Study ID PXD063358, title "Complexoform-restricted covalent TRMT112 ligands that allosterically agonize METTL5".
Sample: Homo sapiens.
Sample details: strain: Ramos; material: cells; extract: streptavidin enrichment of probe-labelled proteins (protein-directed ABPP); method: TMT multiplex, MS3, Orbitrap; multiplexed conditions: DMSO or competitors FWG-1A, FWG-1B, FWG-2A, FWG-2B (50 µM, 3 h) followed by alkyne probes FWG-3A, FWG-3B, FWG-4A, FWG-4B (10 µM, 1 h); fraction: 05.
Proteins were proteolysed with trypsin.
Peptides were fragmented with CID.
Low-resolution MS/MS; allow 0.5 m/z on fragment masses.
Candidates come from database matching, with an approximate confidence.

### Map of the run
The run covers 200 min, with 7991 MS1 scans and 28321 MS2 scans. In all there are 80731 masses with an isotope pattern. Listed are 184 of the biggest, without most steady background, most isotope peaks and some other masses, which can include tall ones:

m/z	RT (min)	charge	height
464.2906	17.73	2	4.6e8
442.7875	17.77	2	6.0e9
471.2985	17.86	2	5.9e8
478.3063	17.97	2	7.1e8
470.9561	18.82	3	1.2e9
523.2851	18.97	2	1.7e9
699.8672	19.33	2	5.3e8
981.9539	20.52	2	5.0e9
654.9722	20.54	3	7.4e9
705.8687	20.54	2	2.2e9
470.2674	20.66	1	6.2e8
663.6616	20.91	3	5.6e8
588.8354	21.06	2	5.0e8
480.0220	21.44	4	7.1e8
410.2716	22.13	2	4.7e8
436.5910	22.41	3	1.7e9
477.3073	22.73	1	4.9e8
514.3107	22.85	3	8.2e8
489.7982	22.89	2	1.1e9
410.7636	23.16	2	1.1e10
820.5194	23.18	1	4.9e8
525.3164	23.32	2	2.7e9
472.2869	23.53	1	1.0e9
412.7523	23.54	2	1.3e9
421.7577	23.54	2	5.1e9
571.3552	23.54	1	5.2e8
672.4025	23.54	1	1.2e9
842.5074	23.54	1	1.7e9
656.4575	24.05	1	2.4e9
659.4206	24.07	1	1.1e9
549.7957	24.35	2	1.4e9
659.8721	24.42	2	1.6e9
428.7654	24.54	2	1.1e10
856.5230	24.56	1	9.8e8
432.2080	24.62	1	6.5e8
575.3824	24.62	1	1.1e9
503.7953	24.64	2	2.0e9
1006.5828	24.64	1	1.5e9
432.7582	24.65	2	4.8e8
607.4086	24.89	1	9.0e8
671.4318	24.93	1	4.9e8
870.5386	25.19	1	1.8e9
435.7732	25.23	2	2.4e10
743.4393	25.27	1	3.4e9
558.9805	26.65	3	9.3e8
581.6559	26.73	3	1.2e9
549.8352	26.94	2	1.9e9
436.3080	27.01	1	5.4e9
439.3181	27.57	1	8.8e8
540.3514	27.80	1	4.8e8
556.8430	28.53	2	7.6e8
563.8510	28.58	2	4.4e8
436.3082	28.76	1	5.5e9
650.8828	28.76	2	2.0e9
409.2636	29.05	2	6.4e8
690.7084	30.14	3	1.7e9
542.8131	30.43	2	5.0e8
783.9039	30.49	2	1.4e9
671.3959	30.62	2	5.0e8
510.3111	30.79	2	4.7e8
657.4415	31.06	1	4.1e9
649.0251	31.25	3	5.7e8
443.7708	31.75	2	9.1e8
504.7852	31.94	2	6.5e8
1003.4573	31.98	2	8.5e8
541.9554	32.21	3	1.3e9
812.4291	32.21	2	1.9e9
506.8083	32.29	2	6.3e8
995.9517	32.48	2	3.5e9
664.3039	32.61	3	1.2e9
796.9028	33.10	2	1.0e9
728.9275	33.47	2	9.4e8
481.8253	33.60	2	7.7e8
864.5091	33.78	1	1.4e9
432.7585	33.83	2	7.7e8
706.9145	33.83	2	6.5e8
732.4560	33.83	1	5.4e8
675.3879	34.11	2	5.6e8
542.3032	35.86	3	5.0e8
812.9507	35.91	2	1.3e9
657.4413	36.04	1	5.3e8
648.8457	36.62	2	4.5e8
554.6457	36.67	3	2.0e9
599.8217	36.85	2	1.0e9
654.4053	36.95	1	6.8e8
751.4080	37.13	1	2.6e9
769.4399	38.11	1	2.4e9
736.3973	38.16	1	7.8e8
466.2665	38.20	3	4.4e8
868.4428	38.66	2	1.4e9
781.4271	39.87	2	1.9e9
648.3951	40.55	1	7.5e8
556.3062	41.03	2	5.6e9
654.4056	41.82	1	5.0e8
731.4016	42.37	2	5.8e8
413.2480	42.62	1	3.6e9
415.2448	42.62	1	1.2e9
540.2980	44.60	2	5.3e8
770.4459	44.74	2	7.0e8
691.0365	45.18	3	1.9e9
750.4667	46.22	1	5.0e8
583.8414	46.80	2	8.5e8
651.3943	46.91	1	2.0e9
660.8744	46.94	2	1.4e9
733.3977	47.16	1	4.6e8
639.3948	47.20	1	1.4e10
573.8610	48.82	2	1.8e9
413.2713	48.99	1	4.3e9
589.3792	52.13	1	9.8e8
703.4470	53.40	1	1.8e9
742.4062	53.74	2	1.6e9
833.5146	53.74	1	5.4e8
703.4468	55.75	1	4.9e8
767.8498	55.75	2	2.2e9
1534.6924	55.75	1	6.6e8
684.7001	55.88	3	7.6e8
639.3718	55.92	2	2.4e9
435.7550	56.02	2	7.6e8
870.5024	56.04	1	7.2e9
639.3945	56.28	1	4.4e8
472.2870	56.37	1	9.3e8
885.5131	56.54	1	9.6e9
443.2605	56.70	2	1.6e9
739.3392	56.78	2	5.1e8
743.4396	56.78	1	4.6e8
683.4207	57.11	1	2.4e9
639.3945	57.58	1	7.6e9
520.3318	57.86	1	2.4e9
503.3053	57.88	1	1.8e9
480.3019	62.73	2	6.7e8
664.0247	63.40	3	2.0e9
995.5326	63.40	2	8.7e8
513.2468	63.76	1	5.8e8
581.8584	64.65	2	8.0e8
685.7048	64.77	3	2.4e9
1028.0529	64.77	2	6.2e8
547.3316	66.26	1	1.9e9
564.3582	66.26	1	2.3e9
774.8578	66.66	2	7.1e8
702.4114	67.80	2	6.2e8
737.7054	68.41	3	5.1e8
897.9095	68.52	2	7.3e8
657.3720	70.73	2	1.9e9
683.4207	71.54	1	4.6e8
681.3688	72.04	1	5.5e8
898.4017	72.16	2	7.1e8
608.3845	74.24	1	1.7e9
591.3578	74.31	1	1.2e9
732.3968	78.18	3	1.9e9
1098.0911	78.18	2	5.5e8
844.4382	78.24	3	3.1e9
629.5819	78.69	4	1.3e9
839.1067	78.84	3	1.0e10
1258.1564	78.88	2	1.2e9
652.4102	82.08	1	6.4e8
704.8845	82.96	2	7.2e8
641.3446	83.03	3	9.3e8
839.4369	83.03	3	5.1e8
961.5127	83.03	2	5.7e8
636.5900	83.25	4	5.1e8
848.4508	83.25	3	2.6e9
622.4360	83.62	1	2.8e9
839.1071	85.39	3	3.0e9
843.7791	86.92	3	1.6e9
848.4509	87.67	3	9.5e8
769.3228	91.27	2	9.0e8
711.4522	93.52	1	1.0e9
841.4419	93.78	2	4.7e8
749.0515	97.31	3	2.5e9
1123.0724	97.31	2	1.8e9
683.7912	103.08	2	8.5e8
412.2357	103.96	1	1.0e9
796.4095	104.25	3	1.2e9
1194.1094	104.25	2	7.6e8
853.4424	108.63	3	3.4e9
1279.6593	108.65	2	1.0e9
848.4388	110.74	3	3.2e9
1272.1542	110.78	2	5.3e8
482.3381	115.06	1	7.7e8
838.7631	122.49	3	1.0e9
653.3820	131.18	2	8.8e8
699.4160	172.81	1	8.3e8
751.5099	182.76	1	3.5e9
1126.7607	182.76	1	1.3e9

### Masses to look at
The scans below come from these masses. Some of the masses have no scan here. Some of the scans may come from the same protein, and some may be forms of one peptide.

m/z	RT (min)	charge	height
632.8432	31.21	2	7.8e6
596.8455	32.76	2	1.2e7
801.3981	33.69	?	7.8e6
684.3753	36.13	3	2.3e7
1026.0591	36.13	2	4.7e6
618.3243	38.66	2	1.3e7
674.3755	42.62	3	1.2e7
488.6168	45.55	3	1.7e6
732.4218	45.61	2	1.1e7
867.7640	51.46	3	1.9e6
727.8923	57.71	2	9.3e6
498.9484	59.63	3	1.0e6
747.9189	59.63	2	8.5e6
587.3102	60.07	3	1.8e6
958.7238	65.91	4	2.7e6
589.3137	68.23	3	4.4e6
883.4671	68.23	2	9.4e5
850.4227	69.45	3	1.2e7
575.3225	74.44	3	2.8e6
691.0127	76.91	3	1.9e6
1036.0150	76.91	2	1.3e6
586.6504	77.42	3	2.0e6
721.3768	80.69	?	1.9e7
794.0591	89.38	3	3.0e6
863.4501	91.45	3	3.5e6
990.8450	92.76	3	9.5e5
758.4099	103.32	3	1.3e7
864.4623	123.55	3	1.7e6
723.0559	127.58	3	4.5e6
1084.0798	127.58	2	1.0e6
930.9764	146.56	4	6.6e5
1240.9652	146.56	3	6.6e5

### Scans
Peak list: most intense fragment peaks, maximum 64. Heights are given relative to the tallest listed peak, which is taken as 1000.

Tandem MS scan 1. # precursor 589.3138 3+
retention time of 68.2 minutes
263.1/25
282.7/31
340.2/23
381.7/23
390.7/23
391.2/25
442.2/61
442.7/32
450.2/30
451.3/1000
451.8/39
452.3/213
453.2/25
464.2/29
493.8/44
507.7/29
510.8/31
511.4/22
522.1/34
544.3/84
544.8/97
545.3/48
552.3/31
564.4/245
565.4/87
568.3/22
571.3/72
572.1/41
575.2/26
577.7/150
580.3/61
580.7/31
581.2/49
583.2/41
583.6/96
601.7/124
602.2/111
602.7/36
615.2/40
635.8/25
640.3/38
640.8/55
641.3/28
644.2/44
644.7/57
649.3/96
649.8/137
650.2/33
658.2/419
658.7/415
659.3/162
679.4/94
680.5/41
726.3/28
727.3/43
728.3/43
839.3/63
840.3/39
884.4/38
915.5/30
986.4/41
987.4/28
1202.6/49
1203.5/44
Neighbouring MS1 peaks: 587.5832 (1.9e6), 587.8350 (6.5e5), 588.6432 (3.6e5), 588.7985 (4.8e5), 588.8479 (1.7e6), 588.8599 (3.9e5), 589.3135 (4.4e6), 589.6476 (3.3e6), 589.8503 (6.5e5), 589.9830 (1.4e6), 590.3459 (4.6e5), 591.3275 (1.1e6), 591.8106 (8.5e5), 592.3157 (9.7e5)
Peptide matches:
* DLHVSTGEFTDLK(+304.21): 99%
Fragment ions: y1 451.3, b12^2 658.2, y2 564.4, b11^2 601.7, b10^2 544.8, precursor-H2O^3 583.6, b12-H2O^2 649.3, y3 679.4, y2+i 565.4, b8 839.3, b11 1202.6, b11+i 1203.5, b9^2 493.8, b9 986.4, y3+i 680.5, b8+i 840.3, b5 552.3, y2^2 282.7, b9+i 987.4, y4^2 390.7, y3^2 340.2

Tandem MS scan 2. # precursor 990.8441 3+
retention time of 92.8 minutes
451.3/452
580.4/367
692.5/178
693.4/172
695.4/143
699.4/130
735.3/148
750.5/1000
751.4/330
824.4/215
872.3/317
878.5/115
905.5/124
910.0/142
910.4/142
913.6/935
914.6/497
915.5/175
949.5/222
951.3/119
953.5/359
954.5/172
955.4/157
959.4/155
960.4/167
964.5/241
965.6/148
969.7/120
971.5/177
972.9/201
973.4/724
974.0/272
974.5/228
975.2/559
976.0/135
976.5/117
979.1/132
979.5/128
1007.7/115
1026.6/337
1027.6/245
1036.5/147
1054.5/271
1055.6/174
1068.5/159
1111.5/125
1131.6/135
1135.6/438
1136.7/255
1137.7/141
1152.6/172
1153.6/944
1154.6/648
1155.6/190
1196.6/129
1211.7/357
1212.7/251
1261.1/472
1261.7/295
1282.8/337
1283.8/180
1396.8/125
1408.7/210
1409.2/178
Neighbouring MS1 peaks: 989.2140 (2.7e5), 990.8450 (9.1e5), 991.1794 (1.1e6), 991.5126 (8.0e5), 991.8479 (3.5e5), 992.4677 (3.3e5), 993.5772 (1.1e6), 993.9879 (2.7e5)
Peptide matches:
* DFQEETVK(+304.21)DYEAGQLYGLEK(+304.21): 99%
Fragment ions: y4 750.5, y5 913.6, b14^2 973.4, y5+i 914.6, b19^2 1261.1, y1 451.3, y2 580.4, y8 1211.7, y6 1026.6, y9 1282.8, y4+i 751.4, y8+i 1212.7, y6+i 1027.6, y9+i 1283.8, y3 693.4, b18^2 1196.6, b16^2 or y14^2 1111.5, b9 1396.8

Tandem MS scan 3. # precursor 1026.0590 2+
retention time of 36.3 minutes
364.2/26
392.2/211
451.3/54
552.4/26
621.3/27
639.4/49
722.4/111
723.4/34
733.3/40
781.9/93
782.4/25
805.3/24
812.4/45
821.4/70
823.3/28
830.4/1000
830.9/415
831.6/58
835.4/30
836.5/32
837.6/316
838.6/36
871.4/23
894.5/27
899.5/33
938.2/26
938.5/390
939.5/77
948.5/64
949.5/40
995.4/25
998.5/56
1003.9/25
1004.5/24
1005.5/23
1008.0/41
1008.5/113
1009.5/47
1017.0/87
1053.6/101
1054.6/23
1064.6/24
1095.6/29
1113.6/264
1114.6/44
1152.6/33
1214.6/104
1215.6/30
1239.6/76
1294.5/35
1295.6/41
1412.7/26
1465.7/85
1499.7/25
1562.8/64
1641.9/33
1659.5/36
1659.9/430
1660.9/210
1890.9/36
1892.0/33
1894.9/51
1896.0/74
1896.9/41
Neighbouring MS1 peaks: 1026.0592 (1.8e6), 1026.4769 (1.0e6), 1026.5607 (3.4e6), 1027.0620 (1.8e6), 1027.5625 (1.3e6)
Peptide matches:
* (+304.21)-SPPPESVDTPTSTK(+304.21): 99%
Fragment ions: y13^2 830.4, y13 1659.9, y6 938.5, y5 837.6, b8 1113.6, b1 392.2, y13+i 1660.9, y4-H2O 722.4, b9 1214.6, y7 1053.6, y12^2 781.9, precursor-H2O^2 1017.0, y11 1465.7, y6+i 939.5, y9 1239.6, y12 1562.8, b7 998.5, y1 451.3, y3 639.4, b5 812.4, b8+i 1114.6, y11^2 733.3, y5+i 838.6, y13-H2O 1641.9, y8 1152.6, b6 899.5, b9+i 1215.6, b8-H2O 1095.6, y3-H2O 621.3, a1 364.2, y2 552.4, b11 1412.7, b12 1499.7, y7+i 1054.6, a6 871.4

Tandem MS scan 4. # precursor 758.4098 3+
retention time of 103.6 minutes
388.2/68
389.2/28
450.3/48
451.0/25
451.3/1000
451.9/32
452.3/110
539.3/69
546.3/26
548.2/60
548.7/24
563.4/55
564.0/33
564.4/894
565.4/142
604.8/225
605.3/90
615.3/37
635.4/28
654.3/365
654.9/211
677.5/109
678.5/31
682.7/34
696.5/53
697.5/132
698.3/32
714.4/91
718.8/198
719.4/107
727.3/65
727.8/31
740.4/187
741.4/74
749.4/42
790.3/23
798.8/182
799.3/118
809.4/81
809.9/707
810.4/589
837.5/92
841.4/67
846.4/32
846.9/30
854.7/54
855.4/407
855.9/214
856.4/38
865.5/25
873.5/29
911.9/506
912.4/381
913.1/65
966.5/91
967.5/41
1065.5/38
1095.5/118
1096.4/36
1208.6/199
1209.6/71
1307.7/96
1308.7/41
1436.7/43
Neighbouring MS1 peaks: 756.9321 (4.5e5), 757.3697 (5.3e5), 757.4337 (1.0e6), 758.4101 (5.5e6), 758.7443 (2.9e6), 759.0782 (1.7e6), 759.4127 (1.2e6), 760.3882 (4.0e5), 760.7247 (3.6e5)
Peptide matches:
* (+304.21)-SEETNTEIVEC(+57.02)ILK(+304.21): 99%
Fragment ions: y1 451.3, y2 564.4, b13^2 911.9, b12^2 855.4, b9^2 or y8^2 654.3, b8^2 604.8, b8 1208.6, b10^2 718.8, b11^2 798.8, y2+i 565.4, b7 1095.5, y3 677.5, b9 or y8 1307.7, y4 837.5, y5 966.5, b8+i 1209.6, b7-H2O^2 539.3, b7^2 548.2, b10 1436.7, y5+i 967.5, y6 1065.5, b7+i 1096.4, b12-H2O^2 846.4, y3+i 678.5, y2-H2O 546.3, b5 865.5

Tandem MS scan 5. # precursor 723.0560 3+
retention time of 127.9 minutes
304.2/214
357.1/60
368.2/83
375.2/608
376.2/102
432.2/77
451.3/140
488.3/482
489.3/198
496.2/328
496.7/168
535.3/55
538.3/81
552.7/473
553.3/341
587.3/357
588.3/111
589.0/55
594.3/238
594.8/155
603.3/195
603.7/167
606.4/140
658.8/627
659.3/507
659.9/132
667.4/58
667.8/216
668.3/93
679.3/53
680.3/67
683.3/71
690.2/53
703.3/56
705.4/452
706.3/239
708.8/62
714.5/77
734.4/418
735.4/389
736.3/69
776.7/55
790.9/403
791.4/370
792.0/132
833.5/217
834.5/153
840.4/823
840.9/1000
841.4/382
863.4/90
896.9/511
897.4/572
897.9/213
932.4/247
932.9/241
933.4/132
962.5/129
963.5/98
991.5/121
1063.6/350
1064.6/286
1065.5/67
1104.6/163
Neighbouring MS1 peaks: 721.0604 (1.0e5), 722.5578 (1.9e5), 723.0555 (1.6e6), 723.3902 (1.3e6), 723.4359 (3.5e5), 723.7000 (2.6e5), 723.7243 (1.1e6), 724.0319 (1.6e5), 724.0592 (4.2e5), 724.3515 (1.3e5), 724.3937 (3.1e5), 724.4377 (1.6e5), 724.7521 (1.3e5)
Peptide matches:
* (+304.21)-TEAEQQITEVFVLAER: 99%
Fragment ions: b12^2 840.9, b9-H2O^2 658.8, y3 375.2, b13^2 897.4, y4 488.3, y6 734.4, b11^2 790.9, y5 587.3, y9 1063.6, y9+i 1064.6, b14^2 932.4, b8-H2O^2 594.3, y7 833.5, b9^2 667.8, y2 304.2, y4+i 489.3, b8^2 603.3, b7 1104.6, b3 606.4, y8 962.5, b6 991.5, y3+i 376.2, y8+i 963.5, b5 863.4, b4^2 or y6^2 368.2, b5^2 432.2, y3-H2O 357.1, y10^2 589.0, b2 535.3

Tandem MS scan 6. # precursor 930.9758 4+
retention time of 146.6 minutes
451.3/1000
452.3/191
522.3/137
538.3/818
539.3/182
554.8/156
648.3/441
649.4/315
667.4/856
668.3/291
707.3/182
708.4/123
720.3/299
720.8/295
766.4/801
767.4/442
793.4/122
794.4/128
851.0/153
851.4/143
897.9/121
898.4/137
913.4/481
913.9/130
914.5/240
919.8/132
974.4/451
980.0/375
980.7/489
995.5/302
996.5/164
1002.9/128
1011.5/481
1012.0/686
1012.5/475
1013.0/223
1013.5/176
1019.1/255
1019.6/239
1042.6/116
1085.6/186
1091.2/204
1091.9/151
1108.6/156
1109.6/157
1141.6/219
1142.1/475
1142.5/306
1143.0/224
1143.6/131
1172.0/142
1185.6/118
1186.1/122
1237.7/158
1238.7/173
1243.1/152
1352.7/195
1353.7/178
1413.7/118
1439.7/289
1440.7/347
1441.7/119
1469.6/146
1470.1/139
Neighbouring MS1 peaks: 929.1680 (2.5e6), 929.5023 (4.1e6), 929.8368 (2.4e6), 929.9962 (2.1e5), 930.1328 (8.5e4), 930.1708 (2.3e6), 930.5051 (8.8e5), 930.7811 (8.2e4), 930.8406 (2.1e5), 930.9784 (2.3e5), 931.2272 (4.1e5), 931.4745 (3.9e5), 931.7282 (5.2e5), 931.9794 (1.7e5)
Peptide matches:
* (+304.21)-LTEPSYLEDSPEENLFETNDLTIVESK(+304.21): 90%
Fragment ions: y1 451.3, y3 667.4, y2 538.3, y4 766.4, b15^2 1012.0, y6 980.7, y17^2 1142.1, y4+i 767.4, b3 648.3, b6 995.5, y3+i 668.3, b10 1439.7, y15-H2O^2 1019.6, b9 1352.7, y1+i 452.3, y2+i 539.3, b9+i 1353.7, b6+i 996.5, b8 1237.7, b7 1108.6, y19^2 1243.1, b13^2 or y13-H2O^2 897.9, y18^2 1185.6

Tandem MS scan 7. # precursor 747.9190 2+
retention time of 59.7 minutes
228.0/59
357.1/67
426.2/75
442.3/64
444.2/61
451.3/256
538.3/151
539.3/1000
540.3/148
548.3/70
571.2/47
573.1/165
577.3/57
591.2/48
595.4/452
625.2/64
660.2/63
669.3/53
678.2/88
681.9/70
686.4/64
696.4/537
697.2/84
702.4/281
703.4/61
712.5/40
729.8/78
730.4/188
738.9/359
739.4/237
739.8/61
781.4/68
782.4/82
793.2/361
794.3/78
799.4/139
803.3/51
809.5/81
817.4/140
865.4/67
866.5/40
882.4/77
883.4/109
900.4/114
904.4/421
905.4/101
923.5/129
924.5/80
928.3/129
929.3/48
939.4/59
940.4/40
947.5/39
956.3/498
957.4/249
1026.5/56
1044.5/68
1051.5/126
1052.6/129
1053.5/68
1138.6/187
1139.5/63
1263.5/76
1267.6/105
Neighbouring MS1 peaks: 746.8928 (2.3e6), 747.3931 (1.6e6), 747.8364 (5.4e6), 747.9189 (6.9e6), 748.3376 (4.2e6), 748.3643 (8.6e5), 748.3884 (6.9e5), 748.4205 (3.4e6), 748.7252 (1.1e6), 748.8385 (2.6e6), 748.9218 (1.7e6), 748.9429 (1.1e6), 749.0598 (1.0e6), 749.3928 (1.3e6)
Peptide matches:
* LDLTENLTGSK(+304.21): 99%
Fragment ions: y4 696.4, y3 595.4, precursor-H2O^2 738.9, y1 451.3, y2 538.3, b7 799.4, y7 1052.6, y6 923.5, b8 900.4, b8-NH3 883.4, y4+i 697.2, b7-NH3 782.4, y5 809.5, y6+i 924.5, b8-H2O 882.4, b4-NH3 426.2, b7-H2O 781.4, y7+i 1053.5, b10 1044.5, b6 686.4, b9-H2O 939.4, b10-H2O 1026.5, b6-NH3 669.3

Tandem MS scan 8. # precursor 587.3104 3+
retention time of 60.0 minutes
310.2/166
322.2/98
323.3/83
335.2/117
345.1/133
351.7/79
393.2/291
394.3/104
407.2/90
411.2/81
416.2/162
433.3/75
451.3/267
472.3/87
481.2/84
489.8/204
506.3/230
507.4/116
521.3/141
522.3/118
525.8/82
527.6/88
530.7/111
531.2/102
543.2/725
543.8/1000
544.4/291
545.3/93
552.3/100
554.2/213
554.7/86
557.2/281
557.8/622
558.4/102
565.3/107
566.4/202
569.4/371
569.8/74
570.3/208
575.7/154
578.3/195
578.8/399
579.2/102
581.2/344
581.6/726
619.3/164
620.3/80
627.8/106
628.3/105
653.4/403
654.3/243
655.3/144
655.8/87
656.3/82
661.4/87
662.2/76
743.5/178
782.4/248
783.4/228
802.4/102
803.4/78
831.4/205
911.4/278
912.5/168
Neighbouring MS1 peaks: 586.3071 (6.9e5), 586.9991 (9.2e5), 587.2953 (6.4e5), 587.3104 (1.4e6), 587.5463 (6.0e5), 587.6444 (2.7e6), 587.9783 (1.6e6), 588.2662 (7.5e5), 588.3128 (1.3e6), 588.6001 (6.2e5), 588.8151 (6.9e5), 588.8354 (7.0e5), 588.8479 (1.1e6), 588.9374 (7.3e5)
Peptide matches:
* K(+304.21)ADTEEEFLAFR: 80%
* (+304.21)-KADTEEEFLAFR: 15%
Fragment ions under the best match: precursor-H2O^3 581.6, y5 653.4, y3 393.2, y7 911.4, y6 782.4, y4 506.3, b7^2 554.2, b5-H2O 831.4, b6^2 489.8, y7+i 912.5, b3^2 310.2, b8^2 627.8, y3+i 394.3, y2 322.2, b4-H2O^2 351.7

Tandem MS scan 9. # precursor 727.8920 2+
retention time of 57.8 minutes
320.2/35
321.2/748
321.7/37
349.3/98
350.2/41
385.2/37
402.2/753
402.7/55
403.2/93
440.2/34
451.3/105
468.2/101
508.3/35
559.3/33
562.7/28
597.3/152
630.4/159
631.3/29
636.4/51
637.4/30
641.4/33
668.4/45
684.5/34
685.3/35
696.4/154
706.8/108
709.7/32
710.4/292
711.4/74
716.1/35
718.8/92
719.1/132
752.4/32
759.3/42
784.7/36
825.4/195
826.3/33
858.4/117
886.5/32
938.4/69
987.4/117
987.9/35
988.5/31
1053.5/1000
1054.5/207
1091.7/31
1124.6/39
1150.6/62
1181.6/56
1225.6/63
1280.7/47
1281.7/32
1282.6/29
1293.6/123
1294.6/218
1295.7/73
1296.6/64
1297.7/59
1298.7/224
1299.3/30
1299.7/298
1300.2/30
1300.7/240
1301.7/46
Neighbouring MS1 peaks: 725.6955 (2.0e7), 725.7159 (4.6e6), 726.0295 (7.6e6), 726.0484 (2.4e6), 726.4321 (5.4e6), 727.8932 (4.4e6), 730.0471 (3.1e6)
Peptide matches:
* (+304.21)-YEVELDAGVR: 99%
Fragment ions: b6 1053.5, y4 402.2, b6+i 1054.5, b4 825.4, y6 630.4, b3 696.4, b2 597.3, precursor-H2O^2 719.1, y9 987.4, y8 858.4, b1 468.2, b5 938.4, b8 1181.6, b9 1280.7, a3 668.4, y7 759.3, b7 1124.6, y4-NH3 385.2, a1 440.2, b4+i 826.3, b9+i 1281.7, y6+i 631.3

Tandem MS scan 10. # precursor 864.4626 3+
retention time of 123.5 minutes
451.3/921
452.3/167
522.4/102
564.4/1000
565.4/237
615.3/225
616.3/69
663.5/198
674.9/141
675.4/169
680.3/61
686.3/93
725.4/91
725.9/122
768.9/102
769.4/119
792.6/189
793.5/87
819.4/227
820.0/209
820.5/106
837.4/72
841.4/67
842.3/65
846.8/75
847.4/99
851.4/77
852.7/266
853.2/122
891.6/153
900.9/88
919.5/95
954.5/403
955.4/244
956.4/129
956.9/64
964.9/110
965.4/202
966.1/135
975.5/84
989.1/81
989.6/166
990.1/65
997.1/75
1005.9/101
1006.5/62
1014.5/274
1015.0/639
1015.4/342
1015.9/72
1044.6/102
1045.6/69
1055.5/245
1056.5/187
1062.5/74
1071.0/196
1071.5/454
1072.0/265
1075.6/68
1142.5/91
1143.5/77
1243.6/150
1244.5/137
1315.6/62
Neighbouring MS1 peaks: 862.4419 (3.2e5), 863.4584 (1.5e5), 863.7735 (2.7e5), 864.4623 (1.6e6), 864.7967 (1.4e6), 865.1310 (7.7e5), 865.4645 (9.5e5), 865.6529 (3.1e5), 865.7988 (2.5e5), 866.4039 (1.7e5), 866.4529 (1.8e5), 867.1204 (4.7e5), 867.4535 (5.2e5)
Peptide matches:
* VEEQEPELTSTPNFVVEVIK(+304.21): 99%
Fragment ions: y2 564.4, y1 451.3, b18^2 1015.0, b19^2 1071.5, b8 954.5, b9 1055.5, b8+i 955.4, y2+i 565.4, y12^2 819.4, b5 615.3, y3 663.5, y4 792.6, b9+i 1056.5, y1+i 452.3, y5 891.6, b11 1243.6, y9^2 674.9, b11+i 1244.5, y11^2 769.4, b17^2 964.9, y10^2 725.4, b10 1142.5, y4+i 793.5, y15^2 989.1, b10+i 1143.5, b5+i 616.3, b7 841.4

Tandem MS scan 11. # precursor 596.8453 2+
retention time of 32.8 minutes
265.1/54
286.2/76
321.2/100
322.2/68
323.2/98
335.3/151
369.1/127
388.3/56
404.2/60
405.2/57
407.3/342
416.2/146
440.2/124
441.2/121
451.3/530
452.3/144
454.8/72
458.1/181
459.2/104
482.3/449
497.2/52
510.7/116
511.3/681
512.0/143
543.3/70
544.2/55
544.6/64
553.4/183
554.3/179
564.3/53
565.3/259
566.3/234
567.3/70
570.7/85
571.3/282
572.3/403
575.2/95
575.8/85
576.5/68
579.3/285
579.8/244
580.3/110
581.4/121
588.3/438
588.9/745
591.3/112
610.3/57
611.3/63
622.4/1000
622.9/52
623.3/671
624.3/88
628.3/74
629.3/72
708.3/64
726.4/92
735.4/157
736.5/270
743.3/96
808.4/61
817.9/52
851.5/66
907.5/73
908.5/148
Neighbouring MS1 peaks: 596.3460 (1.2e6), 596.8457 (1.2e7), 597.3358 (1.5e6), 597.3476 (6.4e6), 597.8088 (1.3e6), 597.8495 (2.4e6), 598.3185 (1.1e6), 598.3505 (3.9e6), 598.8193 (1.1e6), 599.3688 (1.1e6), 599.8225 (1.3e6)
Peptide matches:
* TALGDIGNK(+304.21): 99%
Fragment ions: y3 622.4, y7^2 511.3, y1 451.3, precursor-H2O^2 588.3, b6 571.3, y2 565.3, b6-H2O 553.4, b5 458.1, y4 735.4, y1+i 452.3, b5-H2O 440.2, b3 286.2, b7 628.3, y6 907.5, a6 543.3, b7-H2O 610.3

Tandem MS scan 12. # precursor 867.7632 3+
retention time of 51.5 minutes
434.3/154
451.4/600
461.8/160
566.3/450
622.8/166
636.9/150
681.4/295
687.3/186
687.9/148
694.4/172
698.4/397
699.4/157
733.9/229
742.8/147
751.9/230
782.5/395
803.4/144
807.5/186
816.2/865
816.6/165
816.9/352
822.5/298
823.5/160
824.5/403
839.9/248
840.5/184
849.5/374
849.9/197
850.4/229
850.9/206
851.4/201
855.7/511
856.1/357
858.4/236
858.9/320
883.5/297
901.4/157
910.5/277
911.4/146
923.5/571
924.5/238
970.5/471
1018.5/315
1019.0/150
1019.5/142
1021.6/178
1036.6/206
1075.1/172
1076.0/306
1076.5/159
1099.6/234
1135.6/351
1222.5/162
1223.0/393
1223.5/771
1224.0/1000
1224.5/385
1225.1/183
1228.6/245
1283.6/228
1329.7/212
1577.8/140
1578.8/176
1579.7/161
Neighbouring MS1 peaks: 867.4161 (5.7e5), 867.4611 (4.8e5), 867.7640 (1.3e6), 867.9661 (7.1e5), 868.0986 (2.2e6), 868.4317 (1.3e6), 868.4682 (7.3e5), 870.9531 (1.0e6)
Peptide matches:
* (+304.21)-ELFQTPDHTEESTTDDK(+304.21): 99%
Fragment ions: b11^2 816.2, y1 451.4, b5 923.5, y6 970.5, y2 566.3, y4 782.5, b7 1135.6, b15^2 1018.5, b16^2 1076.0, b4 822.5, y5 883.5, y3 681.4, b13^2 910.5, y12^2 839.9, y8 1228.6, b5+i 924.5, y7 1099.6, b10^2 751.9, y10^2 733.9, y9 1329.7, b11-H2O^2 807.5, b9^2 687.3, b3 694.4, b4+i 823.5, b13-H2O^2 901.4, b1 434.3, b8^2 or y14^3 636.9

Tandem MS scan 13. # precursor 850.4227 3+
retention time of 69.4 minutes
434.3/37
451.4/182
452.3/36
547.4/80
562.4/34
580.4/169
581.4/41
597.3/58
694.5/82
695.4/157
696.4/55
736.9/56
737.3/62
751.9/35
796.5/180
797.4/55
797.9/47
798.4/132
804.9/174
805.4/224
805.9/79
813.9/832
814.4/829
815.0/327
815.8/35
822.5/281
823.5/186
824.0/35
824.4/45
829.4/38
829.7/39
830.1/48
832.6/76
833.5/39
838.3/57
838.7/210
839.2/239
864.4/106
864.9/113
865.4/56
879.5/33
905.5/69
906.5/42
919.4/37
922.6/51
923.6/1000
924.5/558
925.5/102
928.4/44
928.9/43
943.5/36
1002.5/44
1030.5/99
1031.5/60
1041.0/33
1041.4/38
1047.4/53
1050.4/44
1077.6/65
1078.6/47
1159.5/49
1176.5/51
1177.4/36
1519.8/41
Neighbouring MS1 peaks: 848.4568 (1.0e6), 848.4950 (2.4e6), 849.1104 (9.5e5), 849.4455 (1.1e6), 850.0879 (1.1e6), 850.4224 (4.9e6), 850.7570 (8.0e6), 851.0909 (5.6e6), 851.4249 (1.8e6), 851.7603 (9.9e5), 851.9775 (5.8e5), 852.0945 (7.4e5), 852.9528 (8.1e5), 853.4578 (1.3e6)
Peptide matches:
* (+304.21)-ELFQTPGPSEESM(+15.99)TDEK(+304.21): 99%
Fragment ions: b5 923.6, y12^2 813.9, b5+i 924.5, b4 822.5, b4+i 823.5, y1 451.4, y4 796.5, y12-H2O^2 804.9, y2 580.4, y3 695.4, y13^2 864.4, y6 1030.5, b3 694.5, b2 547.4, b5-H2O 905.5, b7 1077.6, y6+i 1031.5, y10^2 736.9, y3+i 696.4, y4+i 797.4, y7 1159.5, b7+i 1078.6, b11 1519.8, y2+i 581.4, y1+i 452.3, y5 943.5, y2-H2O 562.4

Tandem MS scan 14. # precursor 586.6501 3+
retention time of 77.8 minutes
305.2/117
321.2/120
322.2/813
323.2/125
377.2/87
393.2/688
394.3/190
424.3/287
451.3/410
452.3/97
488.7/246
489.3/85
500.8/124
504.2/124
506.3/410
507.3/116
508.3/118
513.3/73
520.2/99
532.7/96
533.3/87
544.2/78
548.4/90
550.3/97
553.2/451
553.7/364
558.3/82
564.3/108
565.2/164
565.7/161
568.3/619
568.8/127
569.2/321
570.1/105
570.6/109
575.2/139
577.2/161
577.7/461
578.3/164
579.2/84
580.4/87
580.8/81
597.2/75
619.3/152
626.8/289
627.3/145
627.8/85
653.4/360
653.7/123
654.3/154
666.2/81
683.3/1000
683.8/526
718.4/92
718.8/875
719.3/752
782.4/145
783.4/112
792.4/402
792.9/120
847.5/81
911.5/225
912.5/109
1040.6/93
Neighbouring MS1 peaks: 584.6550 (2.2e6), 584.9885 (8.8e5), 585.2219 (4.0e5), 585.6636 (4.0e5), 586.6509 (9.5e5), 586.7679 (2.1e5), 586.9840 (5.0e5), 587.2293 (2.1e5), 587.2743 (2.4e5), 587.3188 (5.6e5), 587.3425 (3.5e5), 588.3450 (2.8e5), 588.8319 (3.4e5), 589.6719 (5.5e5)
Peptide matches:
* K(+304.21)ADVEEEFLAFR: 98%
Fragment ions: b9^2 683.3, b10^2 718.8, y2 322.2, y3 393.2, b7^2 553.2, y4 506.3, b11^2 792.4, y5 653.4, b8^2 626.8, b5^2 424.3, b6^2 488.7, y7 911.5, y3+i 394.3, b3 619.3, y6 782.4, y2-NH3 305.2, y4+i 507.3, y9^2 570.6, y7+i 912.5, y8 1040.6, b4 718.4, precursor-H2O^3 580.8, b5 847.5, b7-H2O^2 544.2

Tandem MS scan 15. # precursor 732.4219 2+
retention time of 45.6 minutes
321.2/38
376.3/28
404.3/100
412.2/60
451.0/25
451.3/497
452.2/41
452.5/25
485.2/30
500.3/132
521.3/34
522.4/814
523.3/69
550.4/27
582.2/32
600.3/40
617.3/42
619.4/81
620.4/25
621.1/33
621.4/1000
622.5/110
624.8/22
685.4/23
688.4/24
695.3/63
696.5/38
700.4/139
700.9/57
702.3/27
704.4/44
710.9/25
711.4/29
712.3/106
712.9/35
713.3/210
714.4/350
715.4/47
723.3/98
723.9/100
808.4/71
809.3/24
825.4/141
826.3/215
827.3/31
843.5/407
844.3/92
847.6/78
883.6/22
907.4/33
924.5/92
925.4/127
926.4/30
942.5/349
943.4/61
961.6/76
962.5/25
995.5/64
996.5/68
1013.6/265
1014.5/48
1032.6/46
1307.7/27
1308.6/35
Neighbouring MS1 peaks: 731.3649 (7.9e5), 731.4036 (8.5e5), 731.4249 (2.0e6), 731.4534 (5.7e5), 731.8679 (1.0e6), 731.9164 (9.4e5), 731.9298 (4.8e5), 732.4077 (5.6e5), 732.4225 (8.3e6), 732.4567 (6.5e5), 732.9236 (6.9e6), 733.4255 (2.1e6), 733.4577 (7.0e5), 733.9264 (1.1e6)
Peptide matches:
* SGASEANLIVAK(+304.21): 99%
Fragment ions: y3 621.4, y2 522.4, y1 451.3, b9 843.5, b10 942.5, b11 1013.6, b9-NH3 826.3, b8-NH3 713.3, b9-H2O 825.4, b10-NH3 925.4, y3+i 622.5, b8-H2O 712.3, a5 404.3, precursor-H2O^2 723.3, b10-H2O 924.5, b9+i 844.3, y5 847.6, y6 961.6, y2+i 523.3, b11-NH3 996.5, b11-H2O 995.5, b10+i 943.4, b11+i 1014.5, y7 1032.6, b7 617.3, y1+i 452.2, b7-NH3 600.3, b9-NH3+i 827.3, b10-NH3+i 926.4, b6-H2O 485.2, a8 702.3, y6+i 962.5

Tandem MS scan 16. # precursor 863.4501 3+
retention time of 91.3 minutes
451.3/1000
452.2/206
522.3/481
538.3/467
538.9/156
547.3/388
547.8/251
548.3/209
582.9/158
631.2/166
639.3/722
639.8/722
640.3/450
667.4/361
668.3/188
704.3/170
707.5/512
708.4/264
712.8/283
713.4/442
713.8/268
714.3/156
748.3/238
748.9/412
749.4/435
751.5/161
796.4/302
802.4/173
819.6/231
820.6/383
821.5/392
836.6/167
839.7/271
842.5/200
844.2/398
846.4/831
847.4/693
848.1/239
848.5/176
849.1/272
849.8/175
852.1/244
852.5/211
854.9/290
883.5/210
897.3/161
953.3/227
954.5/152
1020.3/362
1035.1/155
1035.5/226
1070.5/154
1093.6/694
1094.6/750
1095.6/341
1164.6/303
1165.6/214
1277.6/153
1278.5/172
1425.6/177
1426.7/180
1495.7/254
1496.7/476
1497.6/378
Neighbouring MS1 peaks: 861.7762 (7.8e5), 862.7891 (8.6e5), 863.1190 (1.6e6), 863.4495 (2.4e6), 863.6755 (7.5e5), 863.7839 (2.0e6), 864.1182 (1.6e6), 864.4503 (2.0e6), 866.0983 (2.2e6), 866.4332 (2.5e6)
Peptide matches:
* (+304.21)-TVM(+15.99)DEGPQVFAPLSEESK(+304.21): 99%
Fragment ions: y1 451.3, b9^2 639.3, y7 1093.6, y2 538.3, b10^2 713.4, b4-H2O 749.4, b11^2 748.9, y7^2 547.3, y3 667.4, y8 1164.6, y4 796.4, b11 1495.7, b6 953.3, y8+i 1165.6, y5 883.5, y1+i 452.2, y3+i 668.3, b14^2 897.3, y8^2 582.9, b9 1277.6, b6+i 954.5

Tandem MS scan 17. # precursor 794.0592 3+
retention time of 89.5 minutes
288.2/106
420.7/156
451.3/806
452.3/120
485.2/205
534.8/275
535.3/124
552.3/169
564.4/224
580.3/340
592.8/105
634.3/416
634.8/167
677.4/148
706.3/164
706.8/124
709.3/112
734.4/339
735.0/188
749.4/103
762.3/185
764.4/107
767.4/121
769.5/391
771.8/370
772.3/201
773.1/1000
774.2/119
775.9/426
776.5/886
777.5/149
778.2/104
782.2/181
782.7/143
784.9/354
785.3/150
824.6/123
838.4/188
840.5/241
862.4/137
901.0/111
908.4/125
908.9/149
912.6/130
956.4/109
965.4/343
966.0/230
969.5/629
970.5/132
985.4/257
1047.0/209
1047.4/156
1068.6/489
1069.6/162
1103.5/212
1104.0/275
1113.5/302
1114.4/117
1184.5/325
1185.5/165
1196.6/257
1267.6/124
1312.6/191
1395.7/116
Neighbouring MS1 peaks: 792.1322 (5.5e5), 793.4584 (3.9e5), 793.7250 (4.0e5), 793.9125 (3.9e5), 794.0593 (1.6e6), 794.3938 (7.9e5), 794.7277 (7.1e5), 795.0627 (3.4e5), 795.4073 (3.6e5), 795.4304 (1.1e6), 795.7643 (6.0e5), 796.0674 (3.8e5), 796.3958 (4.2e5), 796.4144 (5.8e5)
Peptide matches:
* (+304.21)-YTSIAEVQAQM(+15.99)EEEYLR: 99%
Fragment ions: y3 451.3, b6 969.5, b7 1068.6, b9^2 634.3, b4 769.5, b11^2 771.8, b14^2 965.4, y4 580.3, y9 1184.5, y8 1113.5, b16^2 1104.0, y7 985.4, b8 1196.6, b5 840.5, b15^2 1047.0, y10 1312.6, y6 838.4, y9+i 1185.5, y11^2 706.3, b7+i 1069.6, b6+i 970.5, b9 1267.6, y3+i 452.3, y8+i 1114.4, b10 1395.7, y5 709.3, b13^2 901.0, y2 288.2, y9^2 592.8

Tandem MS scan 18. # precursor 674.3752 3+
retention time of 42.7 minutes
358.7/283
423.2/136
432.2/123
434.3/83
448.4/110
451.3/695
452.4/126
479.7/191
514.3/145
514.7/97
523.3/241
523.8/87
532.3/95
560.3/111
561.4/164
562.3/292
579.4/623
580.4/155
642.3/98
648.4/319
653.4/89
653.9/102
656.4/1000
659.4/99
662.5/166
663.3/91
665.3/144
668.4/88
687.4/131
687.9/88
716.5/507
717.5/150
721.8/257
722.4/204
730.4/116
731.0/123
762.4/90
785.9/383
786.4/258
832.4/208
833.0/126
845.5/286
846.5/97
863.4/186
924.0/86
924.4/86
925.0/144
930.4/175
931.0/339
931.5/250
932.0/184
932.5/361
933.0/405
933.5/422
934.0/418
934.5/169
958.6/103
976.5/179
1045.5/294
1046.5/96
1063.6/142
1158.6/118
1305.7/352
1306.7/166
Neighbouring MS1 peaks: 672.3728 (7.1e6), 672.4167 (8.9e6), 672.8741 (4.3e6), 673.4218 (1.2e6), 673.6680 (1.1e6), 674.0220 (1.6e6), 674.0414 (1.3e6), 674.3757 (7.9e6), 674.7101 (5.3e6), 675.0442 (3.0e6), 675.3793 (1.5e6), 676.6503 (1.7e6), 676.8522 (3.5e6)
Peptide matches:
* (+304.21)-EVDNTLSLEHQK(+304.21): 99%
Fragment ions: y1 451.3, y2 579.4, y3 716.5, b11^2 785.9, b9 1305.7, b3 648.4, y6 or b7-H2O 1045.5, y2-NH3 562.3, y4 845.5, y3^2 358.7, b10^2 721.8, y6^2 or b7-H2O^2 523.3, b5 863.4, b6 976.5, b9+i 1306.7, y2-H2O 561.4, y2+i 580.4, y3+i 717.5, b7 1063.6, y9^2 687.4, y1+i 452.4, y7 or b8-H2O 1158.6, y5 958.6, b7^2 532.3, b4 762.4, b9^2 653.4, precursor-H2O^3 668.4, b1 434.3

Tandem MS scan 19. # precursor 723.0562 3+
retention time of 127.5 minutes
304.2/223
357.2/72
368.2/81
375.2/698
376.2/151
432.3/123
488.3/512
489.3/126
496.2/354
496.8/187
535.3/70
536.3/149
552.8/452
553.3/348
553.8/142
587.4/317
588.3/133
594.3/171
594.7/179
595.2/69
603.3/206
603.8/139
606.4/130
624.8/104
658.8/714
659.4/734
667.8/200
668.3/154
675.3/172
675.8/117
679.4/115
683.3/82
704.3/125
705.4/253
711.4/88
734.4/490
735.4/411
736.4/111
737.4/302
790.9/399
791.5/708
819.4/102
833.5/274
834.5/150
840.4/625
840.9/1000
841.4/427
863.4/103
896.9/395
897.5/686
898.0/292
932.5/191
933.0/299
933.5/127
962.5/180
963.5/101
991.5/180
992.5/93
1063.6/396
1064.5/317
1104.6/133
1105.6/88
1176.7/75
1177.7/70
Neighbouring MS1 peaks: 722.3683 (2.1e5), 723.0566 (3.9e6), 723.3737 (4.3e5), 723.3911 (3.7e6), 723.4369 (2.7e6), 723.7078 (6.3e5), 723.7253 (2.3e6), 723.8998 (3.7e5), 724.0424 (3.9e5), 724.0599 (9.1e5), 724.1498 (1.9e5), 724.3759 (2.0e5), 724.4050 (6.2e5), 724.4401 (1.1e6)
Same precursor as scan 5 and at about the same time. The peaks in common include that scan's y2, y3, y4, y5, y6, y7, y8 and y9.
Peptide matches:
* (+304.21)-TEAEQQITEVFVLAER: 99%
Fragment ions: b12^2 840.9, b9-H2O^2 658.8, y3 375.2, b13^2 897.5, y4 488.3, y6 734.4, b11^2 790.9, y9 1063.6, y5 587.4, y9+i 1064.5, b14^2 933.0, y7 833.5, y2 304.2, b8^2 603.3, b9^2 667.8, b6 991.5, y8 962.5, y3+i 376.2, y7+i 834.5, b7 1104.6, b3 606.4, y4+i 489.3, b5 863.4, y8+i 963.5, b6+i 992.5, b7+i 1105.6, y10 1176.7, y3-H2O 357.2, b2 535.3, y10+i 1177.7

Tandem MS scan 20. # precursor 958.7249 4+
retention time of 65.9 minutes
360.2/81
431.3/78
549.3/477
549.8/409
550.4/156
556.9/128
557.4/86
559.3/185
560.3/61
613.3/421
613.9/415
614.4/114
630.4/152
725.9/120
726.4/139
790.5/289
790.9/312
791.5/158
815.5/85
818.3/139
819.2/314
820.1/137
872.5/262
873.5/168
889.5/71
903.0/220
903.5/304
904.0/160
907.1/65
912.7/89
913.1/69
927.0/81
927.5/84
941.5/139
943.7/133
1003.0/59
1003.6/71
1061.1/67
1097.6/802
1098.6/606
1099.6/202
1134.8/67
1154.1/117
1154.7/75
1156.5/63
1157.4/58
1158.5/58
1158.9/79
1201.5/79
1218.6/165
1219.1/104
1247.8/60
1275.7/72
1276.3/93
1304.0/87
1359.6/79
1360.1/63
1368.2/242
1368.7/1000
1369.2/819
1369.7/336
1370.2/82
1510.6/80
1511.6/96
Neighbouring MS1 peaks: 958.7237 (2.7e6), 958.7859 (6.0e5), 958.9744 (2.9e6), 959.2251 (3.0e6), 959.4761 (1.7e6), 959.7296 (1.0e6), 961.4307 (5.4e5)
Peptide matches:
* (+304.21)-ESPRPLQLPGAEGPAISDGEEGGGEPGAGGGAAGAAGAGR: 90%
Fragment ions: y15 1097.6, y15^2 549.3, b8^2 or y8-NH3 613.3, b13^2 819.2, b15^2 903.5, b12^2 790.5, y12 872.5, b25^2 1368.2, y7 559.3, y12+i 873.5, y8 630.4, y13 943.7, b7^2 556.9, b11^2 725.9, b24^2 or y32^2 1304.0, y11 815.5, y4 360.2, y5 431.3, y7+i 560.3, b17^2 1003.0

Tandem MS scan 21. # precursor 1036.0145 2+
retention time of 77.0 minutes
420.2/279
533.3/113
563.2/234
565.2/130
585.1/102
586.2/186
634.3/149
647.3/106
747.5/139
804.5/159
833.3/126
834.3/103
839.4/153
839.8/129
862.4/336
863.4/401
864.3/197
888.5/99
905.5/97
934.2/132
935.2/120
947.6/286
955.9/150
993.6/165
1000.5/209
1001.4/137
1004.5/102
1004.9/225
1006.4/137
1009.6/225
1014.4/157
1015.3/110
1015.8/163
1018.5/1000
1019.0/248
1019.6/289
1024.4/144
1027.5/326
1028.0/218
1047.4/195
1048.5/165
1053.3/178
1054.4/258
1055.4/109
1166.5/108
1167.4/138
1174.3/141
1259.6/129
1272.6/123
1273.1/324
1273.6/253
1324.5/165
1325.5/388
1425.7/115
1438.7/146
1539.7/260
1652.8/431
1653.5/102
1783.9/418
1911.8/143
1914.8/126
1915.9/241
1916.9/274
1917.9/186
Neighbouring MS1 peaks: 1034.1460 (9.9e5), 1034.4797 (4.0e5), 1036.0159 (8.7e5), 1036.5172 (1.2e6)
Peptide matches:
* (+304.21)-DITLGTLGYGENEDNR: 99%
Fragment ions: b7 1018.5, precursor-H2O^2 1027.5, b1 420.2, b7-H2O 1000.5, y9 1053.3, y12 1324.5, b5 804.5, b3 634.3, b4 747.5, b7-H2O+i 1001.4, y7 833.3, b2 or y4 533.3, y10 1166.5, y5 647.3, b6 905.5

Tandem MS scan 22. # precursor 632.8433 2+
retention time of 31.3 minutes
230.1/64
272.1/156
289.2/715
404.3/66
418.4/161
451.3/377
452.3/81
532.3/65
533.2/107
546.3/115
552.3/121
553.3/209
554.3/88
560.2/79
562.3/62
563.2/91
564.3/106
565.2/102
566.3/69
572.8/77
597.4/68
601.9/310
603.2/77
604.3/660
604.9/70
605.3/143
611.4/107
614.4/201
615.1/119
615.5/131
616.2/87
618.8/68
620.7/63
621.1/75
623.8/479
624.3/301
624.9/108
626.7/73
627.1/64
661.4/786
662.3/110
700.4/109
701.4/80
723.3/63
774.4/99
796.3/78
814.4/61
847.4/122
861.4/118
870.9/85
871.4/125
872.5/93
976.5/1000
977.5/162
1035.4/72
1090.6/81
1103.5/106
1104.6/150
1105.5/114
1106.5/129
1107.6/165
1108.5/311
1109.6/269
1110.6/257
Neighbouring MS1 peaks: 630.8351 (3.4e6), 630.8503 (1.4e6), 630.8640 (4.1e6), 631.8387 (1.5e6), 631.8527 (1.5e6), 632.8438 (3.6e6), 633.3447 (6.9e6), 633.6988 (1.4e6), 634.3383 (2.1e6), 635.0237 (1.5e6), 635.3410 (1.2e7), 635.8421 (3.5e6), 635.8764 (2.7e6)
Peptide matches:
* (+304.21)-IQDLSDNR: 99%
Fragment ions: b6 976.5, b3 661.4, y2 289.2, y5 604.3, precursor-H2O^2 623.8, b6+i 977.5, b1 418.4, y2-NH3 272.1, y7 847.4, b5 861.4, b2 546.3, b3+i 662.3, b4 774.4, b7 1090.6, y3 404.3

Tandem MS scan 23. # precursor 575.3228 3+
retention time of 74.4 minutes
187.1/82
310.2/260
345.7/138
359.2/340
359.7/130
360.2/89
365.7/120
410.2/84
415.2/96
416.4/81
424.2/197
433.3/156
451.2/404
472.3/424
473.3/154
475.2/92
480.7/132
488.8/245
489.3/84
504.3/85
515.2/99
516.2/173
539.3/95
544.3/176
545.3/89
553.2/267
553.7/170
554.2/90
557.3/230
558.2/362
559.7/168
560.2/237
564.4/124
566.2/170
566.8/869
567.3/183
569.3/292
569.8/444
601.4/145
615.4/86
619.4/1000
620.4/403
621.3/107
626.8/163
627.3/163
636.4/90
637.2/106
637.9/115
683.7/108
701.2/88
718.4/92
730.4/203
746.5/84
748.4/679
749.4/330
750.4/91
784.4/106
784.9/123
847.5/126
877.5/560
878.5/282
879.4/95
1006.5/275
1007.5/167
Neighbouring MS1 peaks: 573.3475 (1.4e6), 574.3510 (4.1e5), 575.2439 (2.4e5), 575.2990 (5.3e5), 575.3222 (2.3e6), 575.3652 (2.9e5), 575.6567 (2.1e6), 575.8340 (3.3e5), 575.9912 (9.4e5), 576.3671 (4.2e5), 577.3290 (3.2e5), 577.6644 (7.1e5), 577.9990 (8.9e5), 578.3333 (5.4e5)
Peptide matches:
* K(+304.21)ADVEEEFLALR: 60%
* (+304.21)-KADVEEEFLALR: 35%
Fragment ions under the best match: y5 or b3 619.4, y6 748.4, y7 877.5, y4 472.3, y3 359.2, y6+i 749.4, y7+i 878.5, y8 1006.5, y9^2 or b7^2 553.2, b3^2 or y5^2 310.2, b6^2 488.8, b7-H2O^2 or y9-H2O^2 544.3, y8+i 1007.5, b8^2 626.8, y4+i 473.3, y5-H2O or b3-H2O 601.4, b4^2 359.7, b5 847.5, b4 718.4

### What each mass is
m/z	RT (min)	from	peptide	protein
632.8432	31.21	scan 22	(+304.21)-IQDLSDNR	NUF2
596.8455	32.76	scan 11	TALGDIGNK(+304.21)	CCNB1
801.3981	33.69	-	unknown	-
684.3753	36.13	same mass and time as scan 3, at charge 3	(+304.21)-SPPPESVDTPTSTK(+304.21)	MKI67
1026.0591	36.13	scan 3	(+304.21)-SPPPESVDTPTSTK(+304.21)	MKI67
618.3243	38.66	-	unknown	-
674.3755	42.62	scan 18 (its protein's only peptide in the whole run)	(+304.21)-EVDNTLSLEHQK(+304.21)	NCAPD3 (rests on one peptide)
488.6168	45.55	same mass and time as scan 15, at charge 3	SGASEANLIVAK(+304.21)	MKI67
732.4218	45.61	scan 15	SGASEANLIVAK(+304.21)	MKI67
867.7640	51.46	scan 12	(+304.21)-ELFQTPDHTEESTTDDK(+304.21)	MKI67
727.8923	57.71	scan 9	(+304.21)-YEVELDAGVR	SLCO4A1
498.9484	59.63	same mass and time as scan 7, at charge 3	LDLTENLTGSK(+304.21)	MKI67
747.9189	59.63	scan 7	LDLTENLTGSK(+304.21)	MKI67
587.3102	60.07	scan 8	K(+304.21)ADTEEEFLAFR (site uncertain)	MKI67
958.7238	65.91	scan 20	(+304.21)-ESPRPLQLPGAEGPAISDGEEGGGEPGAGGGAAGAAGAGR	LARP1
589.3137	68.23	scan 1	DLHVSTGEFTDLK(+304.21)	ZW10
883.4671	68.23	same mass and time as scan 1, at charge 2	DLHVSTGEFTDLK(+304.21)	ZW10
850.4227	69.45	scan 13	(+304.21)-ELFQTPGPSEESM(+15.99)TDEK(+304.21)	MKI67
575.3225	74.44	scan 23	K(+304.21)ADVEEEFLALR (site uncertain)	MKI67
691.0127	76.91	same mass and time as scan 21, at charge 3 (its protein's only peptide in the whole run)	(+304.21)-DITLGTLGYGENEDNR	MCOLN2 (rests on one peptide)
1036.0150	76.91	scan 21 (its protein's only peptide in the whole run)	(+304.21)-DITLGTLGYGENEDNR	MCOLN2 (rests on one peptide)
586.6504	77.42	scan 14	K(+304.21)ADVEEEFLAFR	MKI67
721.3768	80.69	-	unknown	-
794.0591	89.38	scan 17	(+304.21)-YTSIAEVQAQM(+15.99)EEEYLR	STRIP1
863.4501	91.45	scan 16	(+304.21)-TVM(+15.99)DEGPQVFAPLSEESK(+304.21)	ZW10
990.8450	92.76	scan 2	DFQEETVK(+304.21)DYEAGQLYGLEK(+304.21)	LARP1
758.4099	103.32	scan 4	(+304.21)-SEETNTEIVEC(+57.02)ILK(+304.21)	MKI67
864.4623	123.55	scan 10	VEEQEPELTSTPNFVVEVIK(+304.21)	C1QBP
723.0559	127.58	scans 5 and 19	(+304.21)-TEAEQQITEVFVLAER	MKI67
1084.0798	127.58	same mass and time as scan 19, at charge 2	(+304.21)-TEAEQQITEVFVLAER	MKI67
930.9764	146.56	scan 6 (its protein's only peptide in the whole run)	(+304.21)-LTEPSYLEDSPEENLFETNDLTIVESK(+304.21)	ARHGAP11A (rests on one peptide)
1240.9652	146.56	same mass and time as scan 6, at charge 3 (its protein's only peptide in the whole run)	(+304.21)-LTEPSYLEDSPEENLFETNDLTIVESK(+304.21)	ARHGAP11A (rests on one peptide)

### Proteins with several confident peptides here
- Scans 1 and 16: 2 peptides of Centromere/kinetochore protein zw10 homolog (ZW10, O43264). These scans cover residues 84-96 and 688-705 of its 779 residues.
- Scans 2 and 20: 2 peptides of La-related protein 1 (LARP1, Q6PKG0). These scans cover residues 74-113 and 973-992 of its 1096 residues.
- Scans 3, 4, 5, 7, 8, 12, 13, 14, 15, 19 and 23: 10 peptides of Proliferation marker protein Ki-67 (MKI67, P46013). These scans cover residues 648-659, 893-906, 1107-1123, 1131-1144, 1153-1164, 1320-1330, 1761-1772, 1883-1894, 2081-2097 and 3099-3114 of its 3256 residues.